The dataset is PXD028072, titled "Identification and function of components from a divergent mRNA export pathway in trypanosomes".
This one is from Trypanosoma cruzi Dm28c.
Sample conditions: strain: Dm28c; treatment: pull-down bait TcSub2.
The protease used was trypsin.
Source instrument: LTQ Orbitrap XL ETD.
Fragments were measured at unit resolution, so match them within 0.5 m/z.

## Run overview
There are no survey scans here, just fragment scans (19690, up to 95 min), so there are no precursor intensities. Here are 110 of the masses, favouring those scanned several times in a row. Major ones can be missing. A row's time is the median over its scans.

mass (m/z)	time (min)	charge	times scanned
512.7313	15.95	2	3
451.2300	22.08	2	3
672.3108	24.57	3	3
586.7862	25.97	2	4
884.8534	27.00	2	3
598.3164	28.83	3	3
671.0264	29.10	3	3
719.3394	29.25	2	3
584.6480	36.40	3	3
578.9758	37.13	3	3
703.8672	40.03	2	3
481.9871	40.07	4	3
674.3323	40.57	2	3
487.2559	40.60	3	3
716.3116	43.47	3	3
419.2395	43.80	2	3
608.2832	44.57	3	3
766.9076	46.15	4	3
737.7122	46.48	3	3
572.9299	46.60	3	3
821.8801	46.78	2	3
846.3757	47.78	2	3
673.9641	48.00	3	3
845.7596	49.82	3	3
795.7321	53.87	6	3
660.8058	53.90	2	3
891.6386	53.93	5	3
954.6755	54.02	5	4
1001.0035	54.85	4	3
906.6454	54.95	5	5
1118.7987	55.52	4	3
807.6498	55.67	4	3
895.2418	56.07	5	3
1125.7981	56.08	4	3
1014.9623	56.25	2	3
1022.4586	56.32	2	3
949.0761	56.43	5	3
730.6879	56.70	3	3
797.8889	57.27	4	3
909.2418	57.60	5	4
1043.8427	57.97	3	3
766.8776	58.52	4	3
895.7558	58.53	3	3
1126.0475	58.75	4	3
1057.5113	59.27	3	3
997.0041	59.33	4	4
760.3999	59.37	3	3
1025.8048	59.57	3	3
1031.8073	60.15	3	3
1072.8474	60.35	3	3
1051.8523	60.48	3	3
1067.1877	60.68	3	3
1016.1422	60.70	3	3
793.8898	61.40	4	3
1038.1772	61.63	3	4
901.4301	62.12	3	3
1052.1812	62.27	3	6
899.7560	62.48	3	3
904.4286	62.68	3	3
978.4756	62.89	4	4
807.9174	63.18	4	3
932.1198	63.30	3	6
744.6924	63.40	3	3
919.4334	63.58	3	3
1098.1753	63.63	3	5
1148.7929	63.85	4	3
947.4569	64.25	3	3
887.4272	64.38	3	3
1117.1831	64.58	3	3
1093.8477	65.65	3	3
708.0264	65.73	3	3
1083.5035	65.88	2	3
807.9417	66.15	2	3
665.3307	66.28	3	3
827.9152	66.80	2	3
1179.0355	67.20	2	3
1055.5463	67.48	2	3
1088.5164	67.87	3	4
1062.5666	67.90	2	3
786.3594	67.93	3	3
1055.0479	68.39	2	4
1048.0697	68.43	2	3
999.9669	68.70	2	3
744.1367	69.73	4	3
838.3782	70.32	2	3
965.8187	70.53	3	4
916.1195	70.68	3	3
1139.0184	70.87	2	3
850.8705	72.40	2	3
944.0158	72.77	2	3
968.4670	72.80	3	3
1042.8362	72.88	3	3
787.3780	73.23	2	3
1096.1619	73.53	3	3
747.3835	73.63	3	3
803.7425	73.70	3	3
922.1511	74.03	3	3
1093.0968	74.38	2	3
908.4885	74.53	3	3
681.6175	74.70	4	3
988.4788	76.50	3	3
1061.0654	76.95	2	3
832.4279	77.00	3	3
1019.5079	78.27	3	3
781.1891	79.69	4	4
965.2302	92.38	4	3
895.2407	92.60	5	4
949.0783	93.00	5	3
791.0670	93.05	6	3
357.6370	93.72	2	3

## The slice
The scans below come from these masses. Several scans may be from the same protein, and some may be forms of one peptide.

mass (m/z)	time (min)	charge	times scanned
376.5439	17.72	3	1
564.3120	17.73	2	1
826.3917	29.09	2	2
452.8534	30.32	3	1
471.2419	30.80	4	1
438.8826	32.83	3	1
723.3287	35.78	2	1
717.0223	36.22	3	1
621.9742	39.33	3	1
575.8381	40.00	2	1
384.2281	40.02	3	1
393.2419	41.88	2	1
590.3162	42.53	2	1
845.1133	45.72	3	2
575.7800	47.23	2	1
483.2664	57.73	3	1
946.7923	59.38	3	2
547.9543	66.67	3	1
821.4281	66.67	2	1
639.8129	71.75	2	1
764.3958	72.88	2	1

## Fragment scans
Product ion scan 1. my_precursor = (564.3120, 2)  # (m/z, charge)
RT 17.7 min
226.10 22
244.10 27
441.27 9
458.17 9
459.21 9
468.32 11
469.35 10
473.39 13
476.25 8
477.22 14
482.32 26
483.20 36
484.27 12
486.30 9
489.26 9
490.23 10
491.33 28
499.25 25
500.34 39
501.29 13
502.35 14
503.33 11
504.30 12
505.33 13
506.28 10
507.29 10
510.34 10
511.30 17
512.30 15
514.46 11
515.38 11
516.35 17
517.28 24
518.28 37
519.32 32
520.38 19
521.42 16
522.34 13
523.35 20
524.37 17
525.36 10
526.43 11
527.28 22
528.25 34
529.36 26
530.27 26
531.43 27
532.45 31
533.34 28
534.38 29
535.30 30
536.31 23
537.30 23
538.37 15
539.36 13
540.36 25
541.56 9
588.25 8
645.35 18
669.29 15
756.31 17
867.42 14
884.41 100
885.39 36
Possible peptides:
- RPNDSVSKPK [98%]
Peak assignments: 884.41 b8 | 885.39 b8 13C | 483.20 b4 | 244.10 y2 | 226.10 a2 or y2-H2O | 645.35 y6 | 756.31 b7 | 669.29 b6 | 867.42 b8-NH3 | 484.27 b4 13C | 441.27 y4-H2O | 459.21 y4

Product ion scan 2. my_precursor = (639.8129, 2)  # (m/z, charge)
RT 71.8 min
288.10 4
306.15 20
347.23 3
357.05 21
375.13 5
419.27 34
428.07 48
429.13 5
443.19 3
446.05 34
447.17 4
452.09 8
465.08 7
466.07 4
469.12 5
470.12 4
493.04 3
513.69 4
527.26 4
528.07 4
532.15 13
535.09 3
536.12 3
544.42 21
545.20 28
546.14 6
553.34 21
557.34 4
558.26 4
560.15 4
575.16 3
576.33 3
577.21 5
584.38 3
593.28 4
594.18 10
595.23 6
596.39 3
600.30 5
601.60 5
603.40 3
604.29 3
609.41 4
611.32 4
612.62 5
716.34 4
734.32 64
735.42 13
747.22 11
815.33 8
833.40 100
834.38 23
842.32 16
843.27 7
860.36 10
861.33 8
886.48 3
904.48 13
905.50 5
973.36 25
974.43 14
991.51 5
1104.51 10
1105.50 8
Possible peptides:
- (ac)-MNSAVDSLLMR [99%]
Peak assignments: 833.40 y7 | 734.32 y6 | 428.07 b4-H2O | 419.27 y3 | 446.05 b4 | 545.20 b5 | 973.36 b9 | 834.38 y7 13C | 544.42 y10-H2O++ | 553.34 y10++ | 357.05 b3-H2O | 306.15 y2 | 842.32 b8-H2O | 904.48 y8 | 735.42 y6 13C | 532.15 y4 | 747.22 b7 | 860.36 b8 | 1104.51 b10 | 815.33 y7-H2O | 546.14 b5 13C | 375.13 b3 | 991.51 y9 | 905.50 y8 13C | 447.17 b4 13C | 716.34 y6-H2O | 527.26 b5-H2O | 347.23 a3 | 886.48 y8-H2O

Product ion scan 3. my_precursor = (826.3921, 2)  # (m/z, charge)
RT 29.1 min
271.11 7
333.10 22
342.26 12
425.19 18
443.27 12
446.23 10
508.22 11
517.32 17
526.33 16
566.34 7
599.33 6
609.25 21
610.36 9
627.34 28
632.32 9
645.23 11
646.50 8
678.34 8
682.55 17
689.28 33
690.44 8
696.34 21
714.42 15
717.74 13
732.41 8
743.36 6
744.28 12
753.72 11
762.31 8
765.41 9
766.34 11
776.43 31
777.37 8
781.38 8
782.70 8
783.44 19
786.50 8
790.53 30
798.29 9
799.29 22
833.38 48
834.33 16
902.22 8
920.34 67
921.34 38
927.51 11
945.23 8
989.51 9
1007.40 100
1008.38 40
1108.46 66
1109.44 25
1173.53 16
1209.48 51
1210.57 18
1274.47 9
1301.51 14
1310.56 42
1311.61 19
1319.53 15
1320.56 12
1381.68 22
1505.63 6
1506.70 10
Possible peptides:
- GAAAATTTSSGSGDALGEK [99%]
Peak assignments: 1007.40 y11 | 920.34 y10 | 1108.46 y12 | 1209.48 y13 | 833.38 y9 | 1310.56 y14 | 1008.38 y11 13C | 921.34 y10 13C | 689.28 y7 | 776.43 y8 | 627.34 b8-H2O | 1109.44 y12 13C | 1381.68 y15 | 333.10 y3 | 1311.61 y14 13C | 1210.57 y13 13C | 425.19 b6-H2O | 517.32 y5 | 834.33 y9 13C | 526.33 b7-H2O | 1319.53 b16 | 1301.51 b16-H2O | 1320.56 b16 13C | 443.27 b6 | 342.26 b5 | 645.23 b8 | 446.23 y4 | 632.32 y6 | 798.29 y18++ | 690.44 y7 13C | 777.37 y8 13C | 762.31 y17++ | 732.41 b9 | 945.23 b12-H2O | 271.11 b4

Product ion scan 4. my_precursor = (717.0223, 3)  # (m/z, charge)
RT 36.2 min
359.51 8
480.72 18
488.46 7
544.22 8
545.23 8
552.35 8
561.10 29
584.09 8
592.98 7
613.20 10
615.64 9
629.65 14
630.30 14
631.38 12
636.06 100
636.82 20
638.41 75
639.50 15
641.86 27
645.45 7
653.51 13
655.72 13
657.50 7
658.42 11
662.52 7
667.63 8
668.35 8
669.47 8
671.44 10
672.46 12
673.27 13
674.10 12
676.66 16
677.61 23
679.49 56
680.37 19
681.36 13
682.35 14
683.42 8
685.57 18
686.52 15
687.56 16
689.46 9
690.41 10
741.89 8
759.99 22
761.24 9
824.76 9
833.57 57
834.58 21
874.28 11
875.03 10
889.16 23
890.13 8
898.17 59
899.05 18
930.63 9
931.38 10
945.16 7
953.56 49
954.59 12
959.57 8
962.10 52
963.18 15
Possible peptides:
- ILQEFKDGEENESGIRER [99%]
Peak assignments: 638.41 y11++ | 898.17 y15++ | 833.57 y14++ | 679.49 y17+++ | 962.10 y16++ | 759.99 y13++ | 630.30 y5 | 931.38 b8 | 545.23 y9++

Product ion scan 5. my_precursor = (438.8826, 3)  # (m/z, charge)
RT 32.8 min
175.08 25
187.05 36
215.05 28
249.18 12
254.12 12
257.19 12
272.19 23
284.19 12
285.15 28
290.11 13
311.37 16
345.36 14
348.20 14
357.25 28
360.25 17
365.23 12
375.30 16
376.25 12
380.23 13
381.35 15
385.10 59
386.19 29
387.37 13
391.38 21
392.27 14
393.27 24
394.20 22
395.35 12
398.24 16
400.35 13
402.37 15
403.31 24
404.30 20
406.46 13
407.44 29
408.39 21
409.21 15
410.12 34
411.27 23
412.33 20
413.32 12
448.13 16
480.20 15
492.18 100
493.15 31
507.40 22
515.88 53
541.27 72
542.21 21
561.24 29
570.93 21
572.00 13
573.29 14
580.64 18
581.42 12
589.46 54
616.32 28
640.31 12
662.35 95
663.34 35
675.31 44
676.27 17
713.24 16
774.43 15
Possible peptides:
- HFYLNVNHDR [99%]
Peak assignments: 541.27 y4 | 589.46 y9++ | 515.88 y8++ | 675.31 b5 | 410.12 y3-NH3 | 561.24 b4 | 285.15 b2 | 175.08 y1 | 542.21 y4 13C | 570.93 b9++ | 676.27 b5 13C | 448.13 b3 | 774.43 b6 | 290.11 y2 | 640.31 y5

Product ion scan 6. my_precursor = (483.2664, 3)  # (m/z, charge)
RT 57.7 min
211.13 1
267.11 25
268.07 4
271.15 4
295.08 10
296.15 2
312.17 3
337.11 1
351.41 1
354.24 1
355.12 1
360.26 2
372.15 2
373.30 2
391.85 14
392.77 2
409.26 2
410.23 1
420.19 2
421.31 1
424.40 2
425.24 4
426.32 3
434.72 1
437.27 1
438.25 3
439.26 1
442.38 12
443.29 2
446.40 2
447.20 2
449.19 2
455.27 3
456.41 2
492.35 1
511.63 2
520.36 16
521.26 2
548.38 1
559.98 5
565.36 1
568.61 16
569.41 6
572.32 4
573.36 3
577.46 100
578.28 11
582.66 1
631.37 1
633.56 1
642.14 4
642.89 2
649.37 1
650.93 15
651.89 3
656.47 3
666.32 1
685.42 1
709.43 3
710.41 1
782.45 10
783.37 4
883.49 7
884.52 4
Possible peptides:
- FFNGVTPLFLHR [99%]
Peak assignments: 577.46 y10++ | 267.11 a2 | 520.36 y9++ | 568.61 b10++ or y10-H2O++ | 650.93 y11++ | 391.85 y6++ | 442.38 y7++ | 295.08 b2 | 782.45 y6 | 883.49 y7 | 425.24 y3 | 572.32 y4 | 783.37 y6 13C | 884.52 y7 13C | 312.17 y2 | 438.25 a4 | 409.26 b3

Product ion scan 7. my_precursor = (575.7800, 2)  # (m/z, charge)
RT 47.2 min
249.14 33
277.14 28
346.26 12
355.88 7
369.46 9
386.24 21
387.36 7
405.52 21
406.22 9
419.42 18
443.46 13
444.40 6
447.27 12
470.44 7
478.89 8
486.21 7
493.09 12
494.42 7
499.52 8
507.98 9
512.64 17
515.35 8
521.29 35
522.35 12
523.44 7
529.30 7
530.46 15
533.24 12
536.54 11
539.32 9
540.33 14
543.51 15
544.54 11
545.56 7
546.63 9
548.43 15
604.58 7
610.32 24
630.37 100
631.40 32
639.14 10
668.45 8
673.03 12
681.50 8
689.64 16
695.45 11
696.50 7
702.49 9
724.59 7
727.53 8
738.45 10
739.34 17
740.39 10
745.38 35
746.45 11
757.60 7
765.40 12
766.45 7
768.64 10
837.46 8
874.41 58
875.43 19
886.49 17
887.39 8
Possible peptides:
- YLEDPFPNR [99%]
Peak assignments: 630.37 y5 | 874.41 y7 | 521.29 b4 | 745.38 y6 | 249.14 a2 | 631.40 y5 13C | 277.14 b2 | 386.24 y3 | 875.43 y7 13C | 522.35 b4 13C | 765.40 b6 | 533.24 y4 | 746.45 y6 13C | 406.22 b3 | 387.36 y3 13C | 766.45 b6 13C | 494.42 y8++

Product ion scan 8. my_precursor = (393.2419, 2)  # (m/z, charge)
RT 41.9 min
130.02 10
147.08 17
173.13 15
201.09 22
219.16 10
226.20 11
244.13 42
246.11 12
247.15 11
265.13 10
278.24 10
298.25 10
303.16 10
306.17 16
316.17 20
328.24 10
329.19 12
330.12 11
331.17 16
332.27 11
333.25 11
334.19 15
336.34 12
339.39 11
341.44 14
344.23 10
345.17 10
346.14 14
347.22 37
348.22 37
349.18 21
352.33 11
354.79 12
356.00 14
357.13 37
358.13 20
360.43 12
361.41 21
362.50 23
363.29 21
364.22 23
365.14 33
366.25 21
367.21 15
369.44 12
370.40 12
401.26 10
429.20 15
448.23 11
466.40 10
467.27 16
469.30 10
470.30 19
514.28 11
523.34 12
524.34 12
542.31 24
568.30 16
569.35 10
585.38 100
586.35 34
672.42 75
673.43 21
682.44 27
Possible peptides:
- LSDLIPK [98%]
Peak assignments: 585.38 y5 | 672.42 y6 | 244.13 y2 | 357.13 y3 | 586.35 y5 13C | 542.31 b5 | 201.09 b2 | 673.43 y6 13C | 316.17 b3 | 470.30 y4 | 147.08 y1 | 568.30 y5-NH3 | 429.20 b4 | 173.13 a2 | 130.02 y1-NH3

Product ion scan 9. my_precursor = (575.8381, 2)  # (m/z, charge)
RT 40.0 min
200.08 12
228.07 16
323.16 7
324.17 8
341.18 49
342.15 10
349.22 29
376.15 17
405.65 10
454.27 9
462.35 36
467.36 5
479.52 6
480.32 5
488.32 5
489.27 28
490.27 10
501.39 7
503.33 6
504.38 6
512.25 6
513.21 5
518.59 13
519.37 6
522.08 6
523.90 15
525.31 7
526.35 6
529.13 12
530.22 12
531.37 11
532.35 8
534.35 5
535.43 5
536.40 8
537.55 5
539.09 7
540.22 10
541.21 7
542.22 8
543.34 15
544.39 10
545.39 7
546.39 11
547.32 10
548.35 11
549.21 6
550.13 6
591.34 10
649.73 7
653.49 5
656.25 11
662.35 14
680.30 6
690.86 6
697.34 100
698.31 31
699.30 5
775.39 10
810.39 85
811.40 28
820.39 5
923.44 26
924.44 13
Possible peptides:
- NLIIHAISNR [99%]
Peak assignments: 697.34 y6 | 810.39 y7 | 341.18 b3 | 462.35 y8++ | 698.31 y6 13C | 349.22 y6++ | 811.40 y7 13C | 489.27 y4 | 923.44 y8 | 376.15 y3 | 228.07 b2 | 662.35 b6 | 924.44 y8 13C | 200.08 a2 | 405.65 y7++ | 775.39 b7 | 591.34 b5 | 490.27 y4 13C | 454.27 b4 | 542.22 y5-H2O | 324.17 b3-NH3 | 323.16 b3-H2O | 680.30 y6-NH3

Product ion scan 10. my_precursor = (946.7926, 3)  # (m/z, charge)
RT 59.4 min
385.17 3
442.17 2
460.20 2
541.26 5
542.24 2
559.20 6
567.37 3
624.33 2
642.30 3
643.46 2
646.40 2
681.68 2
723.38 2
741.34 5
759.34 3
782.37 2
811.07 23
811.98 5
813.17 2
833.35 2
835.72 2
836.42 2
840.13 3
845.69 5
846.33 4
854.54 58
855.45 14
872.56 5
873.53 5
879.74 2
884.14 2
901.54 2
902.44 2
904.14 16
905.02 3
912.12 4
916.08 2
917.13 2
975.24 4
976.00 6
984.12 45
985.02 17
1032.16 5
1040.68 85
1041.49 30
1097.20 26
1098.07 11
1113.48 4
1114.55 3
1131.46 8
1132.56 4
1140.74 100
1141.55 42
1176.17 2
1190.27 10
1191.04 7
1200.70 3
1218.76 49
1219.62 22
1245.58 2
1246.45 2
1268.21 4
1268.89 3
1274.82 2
Possible peptides:
- SDTVGVSILC(cam)VSPYDQSTFHELQQK [99%]
Peak assignments: 1140.74 y19++ | 1040.68 y17++ | 854.54 y14++ | 1218.76 y21++ or b22++ | 984.12 y16++ | 1097.20 y18++ | 811.07 y13++ | 904.14 y15++ | 1190.27 y20++ | 1131.46 b11 | 559.20 b6 | 872.56 b9 | 741.34 b8-H2O | 1132.56 b11 13C | 1268.21 y22++ | 1113.48 b11-H2O | 1114.55 b11-H2O 13C | 759.34 b8 | 442.17 b5-H2O | 1245.58 y10 | 646.40 b7 | 1246.45 y10 13C

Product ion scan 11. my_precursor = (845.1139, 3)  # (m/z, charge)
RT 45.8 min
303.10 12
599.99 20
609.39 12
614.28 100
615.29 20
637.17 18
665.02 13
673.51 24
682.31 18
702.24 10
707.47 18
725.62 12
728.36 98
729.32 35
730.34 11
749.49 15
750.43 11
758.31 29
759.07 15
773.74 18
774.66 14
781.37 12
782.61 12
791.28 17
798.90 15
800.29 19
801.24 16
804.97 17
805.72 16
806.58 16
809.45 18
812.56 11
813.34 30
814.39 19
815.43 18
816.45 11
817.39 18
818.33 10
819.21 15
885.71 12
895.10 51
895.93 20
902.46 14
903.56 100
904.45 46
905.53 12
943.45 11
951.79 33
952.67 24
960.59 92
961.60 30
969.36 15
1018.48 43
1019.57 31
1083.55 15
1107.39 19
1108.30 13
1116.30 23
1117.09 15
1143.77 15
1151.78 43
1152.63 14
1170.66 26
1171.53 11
Possible peptides:
- RPPQSAPVANPTFSNQINPTLAGR [90%]
Peak assignments: 614.28 y6 | 903.56 b17++ | 728.36 y7 | 960.59 b18++ | 1151.78 b22++ | 1018.48 b10 | 729.32 y7 13C | 1019.57 b10 13C | 758.31 y14++ | 1170.66 y11 | 1116.30 b21++ | 615.29 y6 13C | 682.31 b13++ | 1083.55 y10 | 969.36 y9 | 303.10 y3 | 1171.53 y11 13C

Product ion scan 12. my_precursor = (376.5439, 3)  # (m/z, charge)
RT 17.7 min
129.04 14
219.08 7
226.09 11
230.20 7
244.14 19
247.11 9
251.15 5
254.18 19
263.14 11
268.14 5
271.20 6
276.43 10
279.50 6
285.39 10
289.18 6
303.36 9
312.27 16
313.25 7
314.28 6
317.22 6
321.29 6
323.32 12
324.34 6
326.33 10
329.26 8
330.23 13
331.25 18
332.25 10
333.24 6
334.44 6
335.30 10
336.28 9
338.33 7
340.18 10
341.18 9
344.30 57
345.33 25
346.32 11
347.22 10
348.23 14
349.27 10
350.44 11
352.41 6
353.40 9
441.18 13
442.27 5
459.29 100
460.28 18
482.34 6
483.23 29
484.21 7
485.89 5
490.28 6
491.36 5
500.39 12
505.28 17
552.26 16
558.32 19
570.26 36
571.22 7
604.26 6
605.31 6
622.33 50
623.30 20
The same neutral mass as scan 1, in a different charge state and at about the same time. Recurring here: that scan's b4, y2 and y4.
Possible peptides:
- RPNDSVSKPK [98%]
Peak assignments: 459.29 y4 | 570.26 b5 | 483.23 b4 | 244.14 y2 | 558.32 y5 | 254.18 b2 | 460.28 y4 13C | 552.26 b5-H2O | 129.04 a1 or y1-H2O | 323.32 y6++ | 226.09 a2 or y2-H2O | 340.18 a3 | 335.30 b6++ | 326.33 b6-H2O++ | 571.22 b5 13C | 484.21 b4 13C

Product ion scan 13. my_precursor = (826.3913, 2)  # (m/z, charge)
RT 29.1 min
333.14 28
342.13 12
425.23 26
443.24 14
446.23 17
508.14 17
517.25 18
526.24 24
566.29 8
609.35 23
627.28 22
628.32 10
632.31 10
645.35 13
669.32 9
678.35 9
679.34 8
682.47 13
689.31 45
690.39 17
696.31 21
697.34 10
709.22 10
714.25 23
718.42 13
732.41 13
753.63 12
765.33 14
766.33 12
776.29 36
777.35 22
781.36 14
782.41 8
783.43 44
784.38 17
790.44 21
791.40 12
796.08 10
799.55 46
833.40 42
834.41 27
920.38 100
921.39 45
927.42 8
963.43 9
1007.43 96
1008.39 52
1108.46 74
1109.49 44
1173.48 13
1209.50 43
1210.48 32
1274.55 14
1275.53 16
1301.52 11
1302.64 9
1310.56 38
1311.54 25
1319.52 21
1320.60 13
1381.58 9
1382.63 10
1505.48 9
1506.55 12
The same precursor as scan 3 and at about the same time. Shared peaks include scan 3's y8, y9, y10, y11, y12, y13, y14 and y15.
Possible peptides:
- GAAAATTTSSGSGDALGEK [99%]
Peak assignments: 920.38 y10 | 1007.43 y11 | 1108.46 y12 | 1008.39 y11 13C | 689.31 y7 | 921.39 y10 13C | 1109.49 y12 13C | 1209.50 y13 | 833.40 y9 | 1310.56 y14 | 776.29 y8 | 1210.48 y13 13C | 333.14 y3 | 834.41 y9 13C | 425.23 b6-H2O | 1311.54 y14 13C | 526.24 b7-H2O | 714.25 b9-H2O | 627.28 b8-H2O | 777.35 y8 13C | 1319.52 b16 | 517.25 y5 | 446.23 y4 | 690.39 y7 13C | 443.24 b6 | 1320.60 b16 13C | 732.41 b9 | 645.35 b8 | 342.13 b5 | 1301.52 b16-H2O | 632.31 y6 | 628.32 b8-H2O 13C | 1381.58 y15 | 1505.48 b18 | 963.43 b12 | 1302.64 b16-H2O 13C

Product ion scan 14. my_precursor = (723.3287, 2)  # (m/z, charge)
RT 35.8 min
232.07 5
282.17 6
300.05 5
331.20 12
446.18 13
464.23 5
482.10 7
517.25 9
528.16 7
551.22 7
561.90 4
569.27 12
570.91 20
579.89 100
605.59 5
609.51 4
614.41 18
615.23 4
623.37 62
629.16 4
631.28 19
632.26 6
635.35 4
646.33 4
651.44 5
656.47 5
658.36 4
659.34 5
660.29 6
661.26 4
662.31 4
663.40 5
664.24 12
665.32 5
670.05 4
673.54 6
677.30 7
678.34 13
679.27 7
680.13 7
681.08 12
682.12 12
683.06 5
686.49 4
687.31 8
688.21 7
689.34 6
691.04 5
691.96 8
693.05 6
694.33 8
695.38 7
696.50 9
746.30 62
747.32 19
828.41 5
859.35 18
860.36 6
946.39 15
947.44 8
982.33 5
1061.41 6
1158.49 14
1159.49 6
Possible peptides:
- EASPDSIDNADVGR [99%]
Peak assignments: 579.89 y11++ | 746.30 y7 | 623.37 y12++ | 570.91 y11-H2O++ | 747.32 y7 13C | 631.28 y6 | 859.35 y8 | 614.41 y12-H2O++ | 946.39 y9 | 1158.49 y11 | 446.18 y4 | 331.20 y3 | 569.27 b6-H2O | 517.25 y5 | 947.44 y9 13C | 482.10 b5-H2O | 1061.41 y10 | 860.36 y8 13C | 632.26 y6 13C | 1159.49 y11 13C | 232.07 y2 | 982.33 b10-H2O

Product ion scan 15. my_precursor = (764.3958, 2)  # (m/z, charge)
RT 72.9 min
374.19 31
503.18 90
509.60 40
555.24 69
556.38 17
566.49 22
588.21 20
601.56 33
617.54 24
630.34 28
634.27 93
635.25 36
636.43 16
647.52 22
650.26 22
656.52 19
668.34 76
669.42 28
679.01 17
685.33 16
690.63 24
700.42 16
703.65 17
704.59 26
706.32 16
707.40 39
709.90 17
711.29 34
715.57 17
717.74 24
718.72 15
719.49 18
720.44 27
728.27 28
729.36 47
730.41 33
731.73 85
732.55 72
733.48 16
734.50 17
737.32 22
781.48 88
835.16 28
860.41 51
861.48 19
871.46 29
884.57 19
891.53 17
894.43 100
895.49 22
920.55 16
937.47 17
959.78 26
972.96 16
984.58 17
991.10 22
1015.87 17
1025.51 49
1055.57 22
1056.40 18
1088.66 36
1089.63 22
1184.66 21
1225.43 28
Possible peptides:
- (pyro)-QQSIDLILMEAQR [99%]
Peak assignments: 894.43 b8 | 634.27 y5 | 503.18 y4 | 781.48 b7 | 668.34 b6 | 555.24 b5 | 860.41 y7 | 1025.51 b9 | 1088.66 y9 | 635.25 y5 13C | 601.56 y10++ | 374.19 y3 | 669.42 b6 13C | 650.26 b6-H2O | 1089.63 y9 13C | 895.49 b8 13C | 1184.66 y10-NH3 | 861.48 y7 13C | 556.38 b5 13C

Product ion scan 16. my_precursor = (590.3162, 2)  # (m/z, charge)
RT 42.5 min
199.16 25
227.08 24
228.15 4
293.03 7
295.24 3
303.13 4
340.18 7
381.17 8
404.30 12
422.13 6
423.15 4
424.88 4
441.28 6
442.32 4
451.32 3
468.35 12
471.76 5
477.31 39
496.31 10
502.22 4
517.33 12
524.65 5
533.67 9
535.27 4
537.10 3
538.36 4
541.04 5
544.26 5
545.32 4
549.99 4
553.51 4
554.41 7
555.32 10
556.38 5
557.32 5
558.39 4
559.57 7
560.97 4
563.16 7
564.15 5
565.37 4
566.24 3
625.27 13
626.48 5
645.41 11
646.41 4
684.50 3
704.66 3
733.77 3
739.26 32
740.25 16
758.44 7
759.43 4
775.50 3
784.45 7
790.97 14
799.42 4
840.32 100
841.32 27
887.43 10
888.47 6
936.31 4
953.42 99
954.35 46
Possible peptides:
- LLITNEDYAK [99%]
Peak assignments: 840.32 y7 | 953.42 y8 | 954.35 y8 13C | 477.31 y8++ | 739.26 y6 | 841.32 y7 13C | 199.16 a2 | 227.08 b2 | 740.25 y6 13C | 625.27 y5 | 468.35 y8-H2O++ | 496.31 y4 | 555.32 b5 | 533.67 y9++ | 381.17 y3 | 340.18 b3 | 441.28 b4 | 556.38 b5 13C | 538.36 b5-NH3 | 799.42 b7 | 684.50 b6

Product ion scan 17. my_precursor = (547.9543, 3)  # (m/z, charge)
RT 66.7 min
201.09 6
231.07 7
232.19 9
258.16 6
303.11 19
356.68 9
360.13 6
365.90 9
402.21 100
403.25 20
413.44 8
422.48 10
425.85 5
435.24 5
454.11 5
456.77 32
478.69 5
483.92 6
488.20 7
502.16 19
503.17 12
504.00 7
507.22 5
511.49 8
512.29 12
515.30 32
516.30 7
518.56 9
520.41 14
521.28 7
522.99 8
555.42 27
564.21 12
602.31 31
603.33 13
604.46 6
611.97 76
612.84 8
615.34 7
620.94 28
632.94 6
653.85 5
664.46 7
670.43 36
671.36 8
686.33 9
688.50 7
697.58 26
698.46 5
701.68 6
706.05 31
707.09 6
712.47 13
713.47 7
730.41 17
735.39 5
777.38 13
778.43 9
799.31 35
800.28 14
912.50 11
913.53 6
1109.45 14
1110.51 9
Possible peptides:
- TEEYYLLQSLVAGR [99%]
Peak assignments: 402.21 y4 | 611.97 b10-H2O++ | 670.43 b11++ | 799.31 b6 | 456.77 b7++ | 515.30 y5 | 602.31 y6 | 706.05 b12++ | 620.94 b10++ | 555.42 b9-H2O++ | 403.25 y4 13C | 303.11 y3 | 730.41 y7 | 1109.45 b9-H2O | 800.28 b6 13C | 603.33 y6 13C | 564.21 b9++ | 912.50 b7 | 422.48 y8++ | 356.68 y7-H2O++ | 1110.51 b9-H2O 13C | 365.90 y7++ | 232.19 y2 | 686.33 b5 | 413.44 y8-H2O++ | 516.30 y5 13C | 231.07 b2 | 632.94 y11-H2O++ | 360.13 b3 | 258.16 y5++ | 913.53 b7 13C | 478.69 y9++

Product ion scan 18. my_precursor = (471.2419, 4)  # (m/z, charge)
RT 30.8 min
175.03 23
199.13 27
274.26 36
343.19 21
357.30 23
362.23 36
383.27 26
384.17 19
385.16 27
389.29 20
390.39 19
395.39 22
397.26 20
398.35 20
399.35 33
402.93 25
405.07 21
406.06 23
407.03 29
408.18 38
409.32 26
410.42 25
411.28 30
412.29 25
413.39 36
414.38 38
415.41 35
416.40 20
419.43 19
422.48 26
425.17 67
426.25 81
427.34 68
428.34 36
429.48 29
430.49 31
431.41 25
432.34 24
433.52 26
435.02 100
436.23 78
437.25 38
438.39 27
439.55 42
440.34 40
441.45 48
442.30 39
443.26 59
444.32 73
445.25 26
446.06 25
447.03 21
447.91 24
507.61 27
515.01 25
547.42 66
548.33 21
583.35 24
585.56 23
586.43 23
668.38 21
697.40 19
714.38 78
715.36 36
Possible peptides:
- (pyro)-QIHIQNHTHNEPFKR [98%]
Peak assignments: 547.42 y4 | 362.23 b3 | 515.01 y8++ | 583.35 y9++ | 175.03 y1 | 668.38 b11++ | 548.33 y4 13C

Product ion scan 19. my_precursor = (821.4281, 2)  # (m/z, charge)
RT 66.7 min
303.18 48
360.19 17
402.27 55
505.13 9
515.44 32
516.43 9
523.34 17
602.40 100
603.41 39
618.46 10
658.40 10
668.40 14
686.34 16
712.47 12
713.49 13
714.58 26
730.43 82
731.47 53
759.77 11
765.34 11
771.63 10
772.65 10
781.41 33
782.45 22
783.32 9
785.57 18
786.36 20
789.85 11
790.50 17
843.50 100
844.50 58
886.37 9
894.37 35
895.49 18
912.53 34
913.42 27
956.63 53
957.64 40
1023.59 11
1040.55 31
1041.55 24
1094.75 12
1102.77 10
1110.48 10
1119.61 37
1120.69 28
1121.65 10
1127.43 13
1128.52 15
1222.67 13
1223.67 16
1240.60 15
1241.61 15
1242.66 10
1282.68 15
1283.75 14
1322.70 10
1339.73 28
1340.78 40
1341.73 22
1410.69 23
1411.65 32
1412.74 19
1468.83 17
The same neutral mass as scan 17, in a different charge state and at about the same time. The peaks in common include that scan's b3, b5, b7, y3, y4, y5, y6 and y7.
Possible peptides:
- TEEYYLLQSLVAGR [99%]
Peak assignments: 843.50 y8 | 602.40 y6 | 730.43 y7 | 844.50 y8 13C | 402.27 y4 | 956.63 y9 | 303.18 y3 | 957.64 y9 13C | 603.41 y6 13C | 1119.61 y10 | 894.37 b7-H2O | 912.53 b7 | 781.41 b6-H2O | 515.44 y5 | 1411.65 y12 | 1040.55 b8 | 1120.69 y10 13C | 1339.73 b11 | 1041.55 b8 13C | 1410.69 b12 | 1412.74 y12 13C | 895.49 b7-H2O 13C | 360.19 b3 | 523.34 b4 | 686.34 b5 | 1223.67 b10-NH3 | 1240.60 b10 | 1282.68 y11 | 1283.75 y11 13C | 1127.43 b9 | 1222.67 b10-H2O | 712.47 y7-H2O | 1023.59 b8-NH3 | 1110.48 b9-NH3 | 1322.70 b11-NH3 | 516.43 y5 13C | 505.13 b4-H2O

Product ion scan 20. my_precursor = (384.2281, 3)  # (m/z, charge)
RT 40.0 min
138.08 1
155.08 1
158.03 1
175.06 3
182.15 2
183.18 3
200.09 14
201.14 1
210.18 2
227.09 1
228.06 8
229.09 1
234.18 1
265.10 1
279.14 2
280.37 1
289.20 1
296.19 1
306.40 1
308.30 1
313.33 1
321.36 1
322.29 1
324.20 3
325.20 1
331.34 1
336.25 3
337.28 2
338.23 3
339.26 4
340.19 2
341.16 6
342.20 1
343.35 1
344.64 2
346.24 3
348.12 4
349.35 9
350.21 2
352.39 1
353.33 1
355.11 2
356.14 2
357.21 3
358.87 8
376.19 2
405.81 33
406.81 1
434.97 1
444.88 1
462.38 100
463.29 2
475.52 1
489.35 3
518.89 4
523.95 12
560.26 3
Same neutral mass as scan 9, in a different charge state and at about the same time. Shared peaks include scan 9's b2, b3, y3, y6++, y7++ and y8++.
Possible peptides:
- NLIIHAISNR [99%]
Peak assignments: 462.38 y8++ | 405.81 y7++ | 200.09 a2 | 349.35 y6++ | 228.06 b2 | 341.16 b3 | 518.89 y9++ | 175.06 y1 | 560.26 y5 | 324.20 b3-NH3 | 376.19 y3

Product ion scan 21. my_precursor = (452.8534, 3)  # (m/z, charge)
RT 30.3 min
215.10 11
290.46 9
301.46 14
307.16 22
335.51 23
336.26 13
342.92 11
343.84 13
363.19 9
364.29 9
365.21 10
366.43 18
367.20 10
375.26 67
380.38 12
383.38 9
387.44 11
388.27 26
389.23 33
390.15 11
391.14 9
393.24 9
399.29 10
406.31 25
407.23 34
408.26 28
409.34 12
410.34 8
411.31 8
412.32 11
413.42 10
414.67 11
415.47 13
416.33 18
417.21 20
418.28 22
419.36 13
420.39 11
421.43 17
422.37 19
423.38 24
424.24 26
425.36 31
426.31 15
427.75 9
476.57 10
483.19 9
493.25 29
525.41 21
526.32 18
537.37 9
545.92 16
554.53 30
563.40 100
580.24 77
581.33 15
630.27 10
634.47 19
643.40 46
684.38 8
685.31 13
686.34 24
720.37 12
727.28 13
Possible peptides:
- AC(cam)NHFFSGEC(cam)K [99%]
Peak assignments: 563.40 y9++ | 580.24 y5 | 643.40 y10++ | 389.23 b6++ | 493.25 y4 | 307.16 y2 | 581.33 y5 13C | 727.28 y6 | 630.27 b5 | 364.29 y6++ | 483.19 b4

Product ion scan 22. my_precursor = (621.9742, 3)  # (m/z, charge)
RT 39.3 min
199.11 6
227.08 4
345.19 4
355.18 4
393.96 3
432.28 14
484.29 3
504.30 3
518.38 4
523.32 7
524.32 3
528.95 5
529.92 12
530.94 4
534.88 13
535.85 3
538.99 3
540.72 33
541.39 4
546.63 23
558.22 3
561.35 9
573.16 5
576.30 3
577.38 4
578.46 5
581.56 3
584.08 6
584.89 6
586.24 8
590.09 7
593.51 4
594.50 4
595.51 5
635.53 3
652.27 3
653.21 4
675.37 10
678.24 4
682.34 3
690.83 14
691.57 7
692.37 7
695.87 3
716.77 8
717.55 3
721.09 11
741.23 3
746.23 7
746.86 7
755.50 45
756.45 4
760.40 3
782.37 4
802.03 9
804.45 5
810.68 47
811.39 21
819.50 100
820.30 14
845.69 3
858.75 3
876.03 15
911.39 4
Compared with scan 4, this peptide measures about 285.14 Da lighter. Shifted by that mass, divided by the ion's charge: scan 4's y5 to 345.19 (y3 here), y14++ to 690.83 (y12++ here), y15++ to 755.50 (y13++ here), y16++ to 819.50 (y14++ here).
Possible peptides:
- ILQEFKDGEENESGIR [99%]
Peak assignments: 819.50 y14++ | 810.68 y14-H2O++ | 755.50 y13++ | 540.72 y14-H2O+++ | 546.63 y14+++ | 876.03 y15++ | 432.28 y4 | 690.83 y12++ | 675.37 y6 | 561.35 y5 | 804.45 y7 | 227.08 b2 | 355.18 b3 | 345.19 y3 | 484.29 b4 | 760.40 b13++

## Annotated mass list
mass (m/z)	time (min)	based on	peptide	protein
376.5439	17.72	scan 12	RPNDSVSKPK	ATP-dependent RNA helicase (V5BGH6)
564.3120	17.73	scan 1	RPNDSVSKPK	ATP-dependent RNA helicase (V5BGH6)
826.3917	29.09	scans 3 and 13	GAAAATTTSSGSGDALGEK	SURP motif domain-containing protein (V5BCN7)
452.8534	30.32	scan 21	AC(cam)NHFFSGEC(cam)K	ATP-dependent RNA helicase (V5BGH6)
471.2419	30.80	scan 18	(pyro)-QIHIQNHTHNEPFKR	ATP-dependent RNA helicase (V5BGH6)
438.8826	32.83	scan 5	HFYLNVNHDR	ATP-dependent RNA helicase (V5BGH6)
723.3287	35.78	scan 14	EASPDSIDNADVGR	Putative tubulin cofactor C domain-containing protein RP2 (A0A2V2W243)
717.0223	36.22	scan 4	ILQEFKDGEENESGIRER	ATP-dependent RNA helicase (V5BGH6)
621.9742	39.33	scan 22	ILQEFKDGEENESGIR	ATP-dependent RNA helicase (V5BGH6)
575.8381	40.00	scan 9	NLIIHAISNR	ATP-dependent RNA helicase (V5BGH6)
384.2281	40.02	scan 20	NLIIHAISNR	ATP-dependent RNA helicase (V5BGH6)
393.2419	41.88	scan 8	LSDLIPK	ATP-dependent RNA helicase (V5BGH6)
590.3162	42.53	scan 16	LLITNEDYAK	ATP-dependent RNA helicase (V5BGH6)
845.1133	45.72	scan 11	RPPQSAPVANPTFSNQINPTLAGR	Putative tubulin cofactor C domain-containing protein RP2 (A0A2V2W243)
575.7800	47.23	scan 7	YLEDPFPNR	SURP motif domain-containing protein (V5BCN7)
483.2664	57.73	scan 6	FFNGVTPLFLHR	ATP-dependent RNA helicase (V5BGH6)
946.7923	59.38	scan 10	SDTVGVSILC(cam)VSPYDQSTFHELQQK	ATP-dependent RNA helicase (V5BGH6)
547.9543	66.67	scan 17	TEEYYLLQSLVAGR	ATP-dependent RNA helicase (V5BGH6)
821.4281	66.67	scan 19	TEEYYLLQSLVAGR	ATP-dependent RNA helicase (V5BGH6)
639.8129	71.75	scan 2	(ac)-MNSAVDSLLMR	ATP-dependent RNA helicase (V5BGH6)
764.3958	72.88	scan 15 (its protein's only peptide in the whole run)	(pyro)-QQSIDLILMEAQR	2-oxoisovalerate dehydrogenase subunit alpha (V5DIA0) (rests on one peptide)

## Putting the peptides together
- Scans 1, 2, 4, 5, 6, 8, 9, 10, 12, 16, 17, 18, 19, 20, 21 and 22: 13 peptides of ATP-dependent RNA helicase (TCDM_04530, V5BGH6). These scans cover residues 1-11, 14-20, 51-60, 131-141, 166-175, 201-215, 311-320, 360-371, 381-408 and 429-467 of its 517 residues.
- Scans 3, 7 and 13: 2 peptides of SURP motif domain-containing protein (TCDM_10206, V5BCN7). These scans cover residues 154-162 and 326-344 of its 486 residues.
- Scans 11 and 14: 2 peptides of Putative tubulin cofactor C domain-containing protein RP2 (C4B63_4g322, A0A2V2W243). These scans cover residues 374-387 and 400-423 of its 458 residues.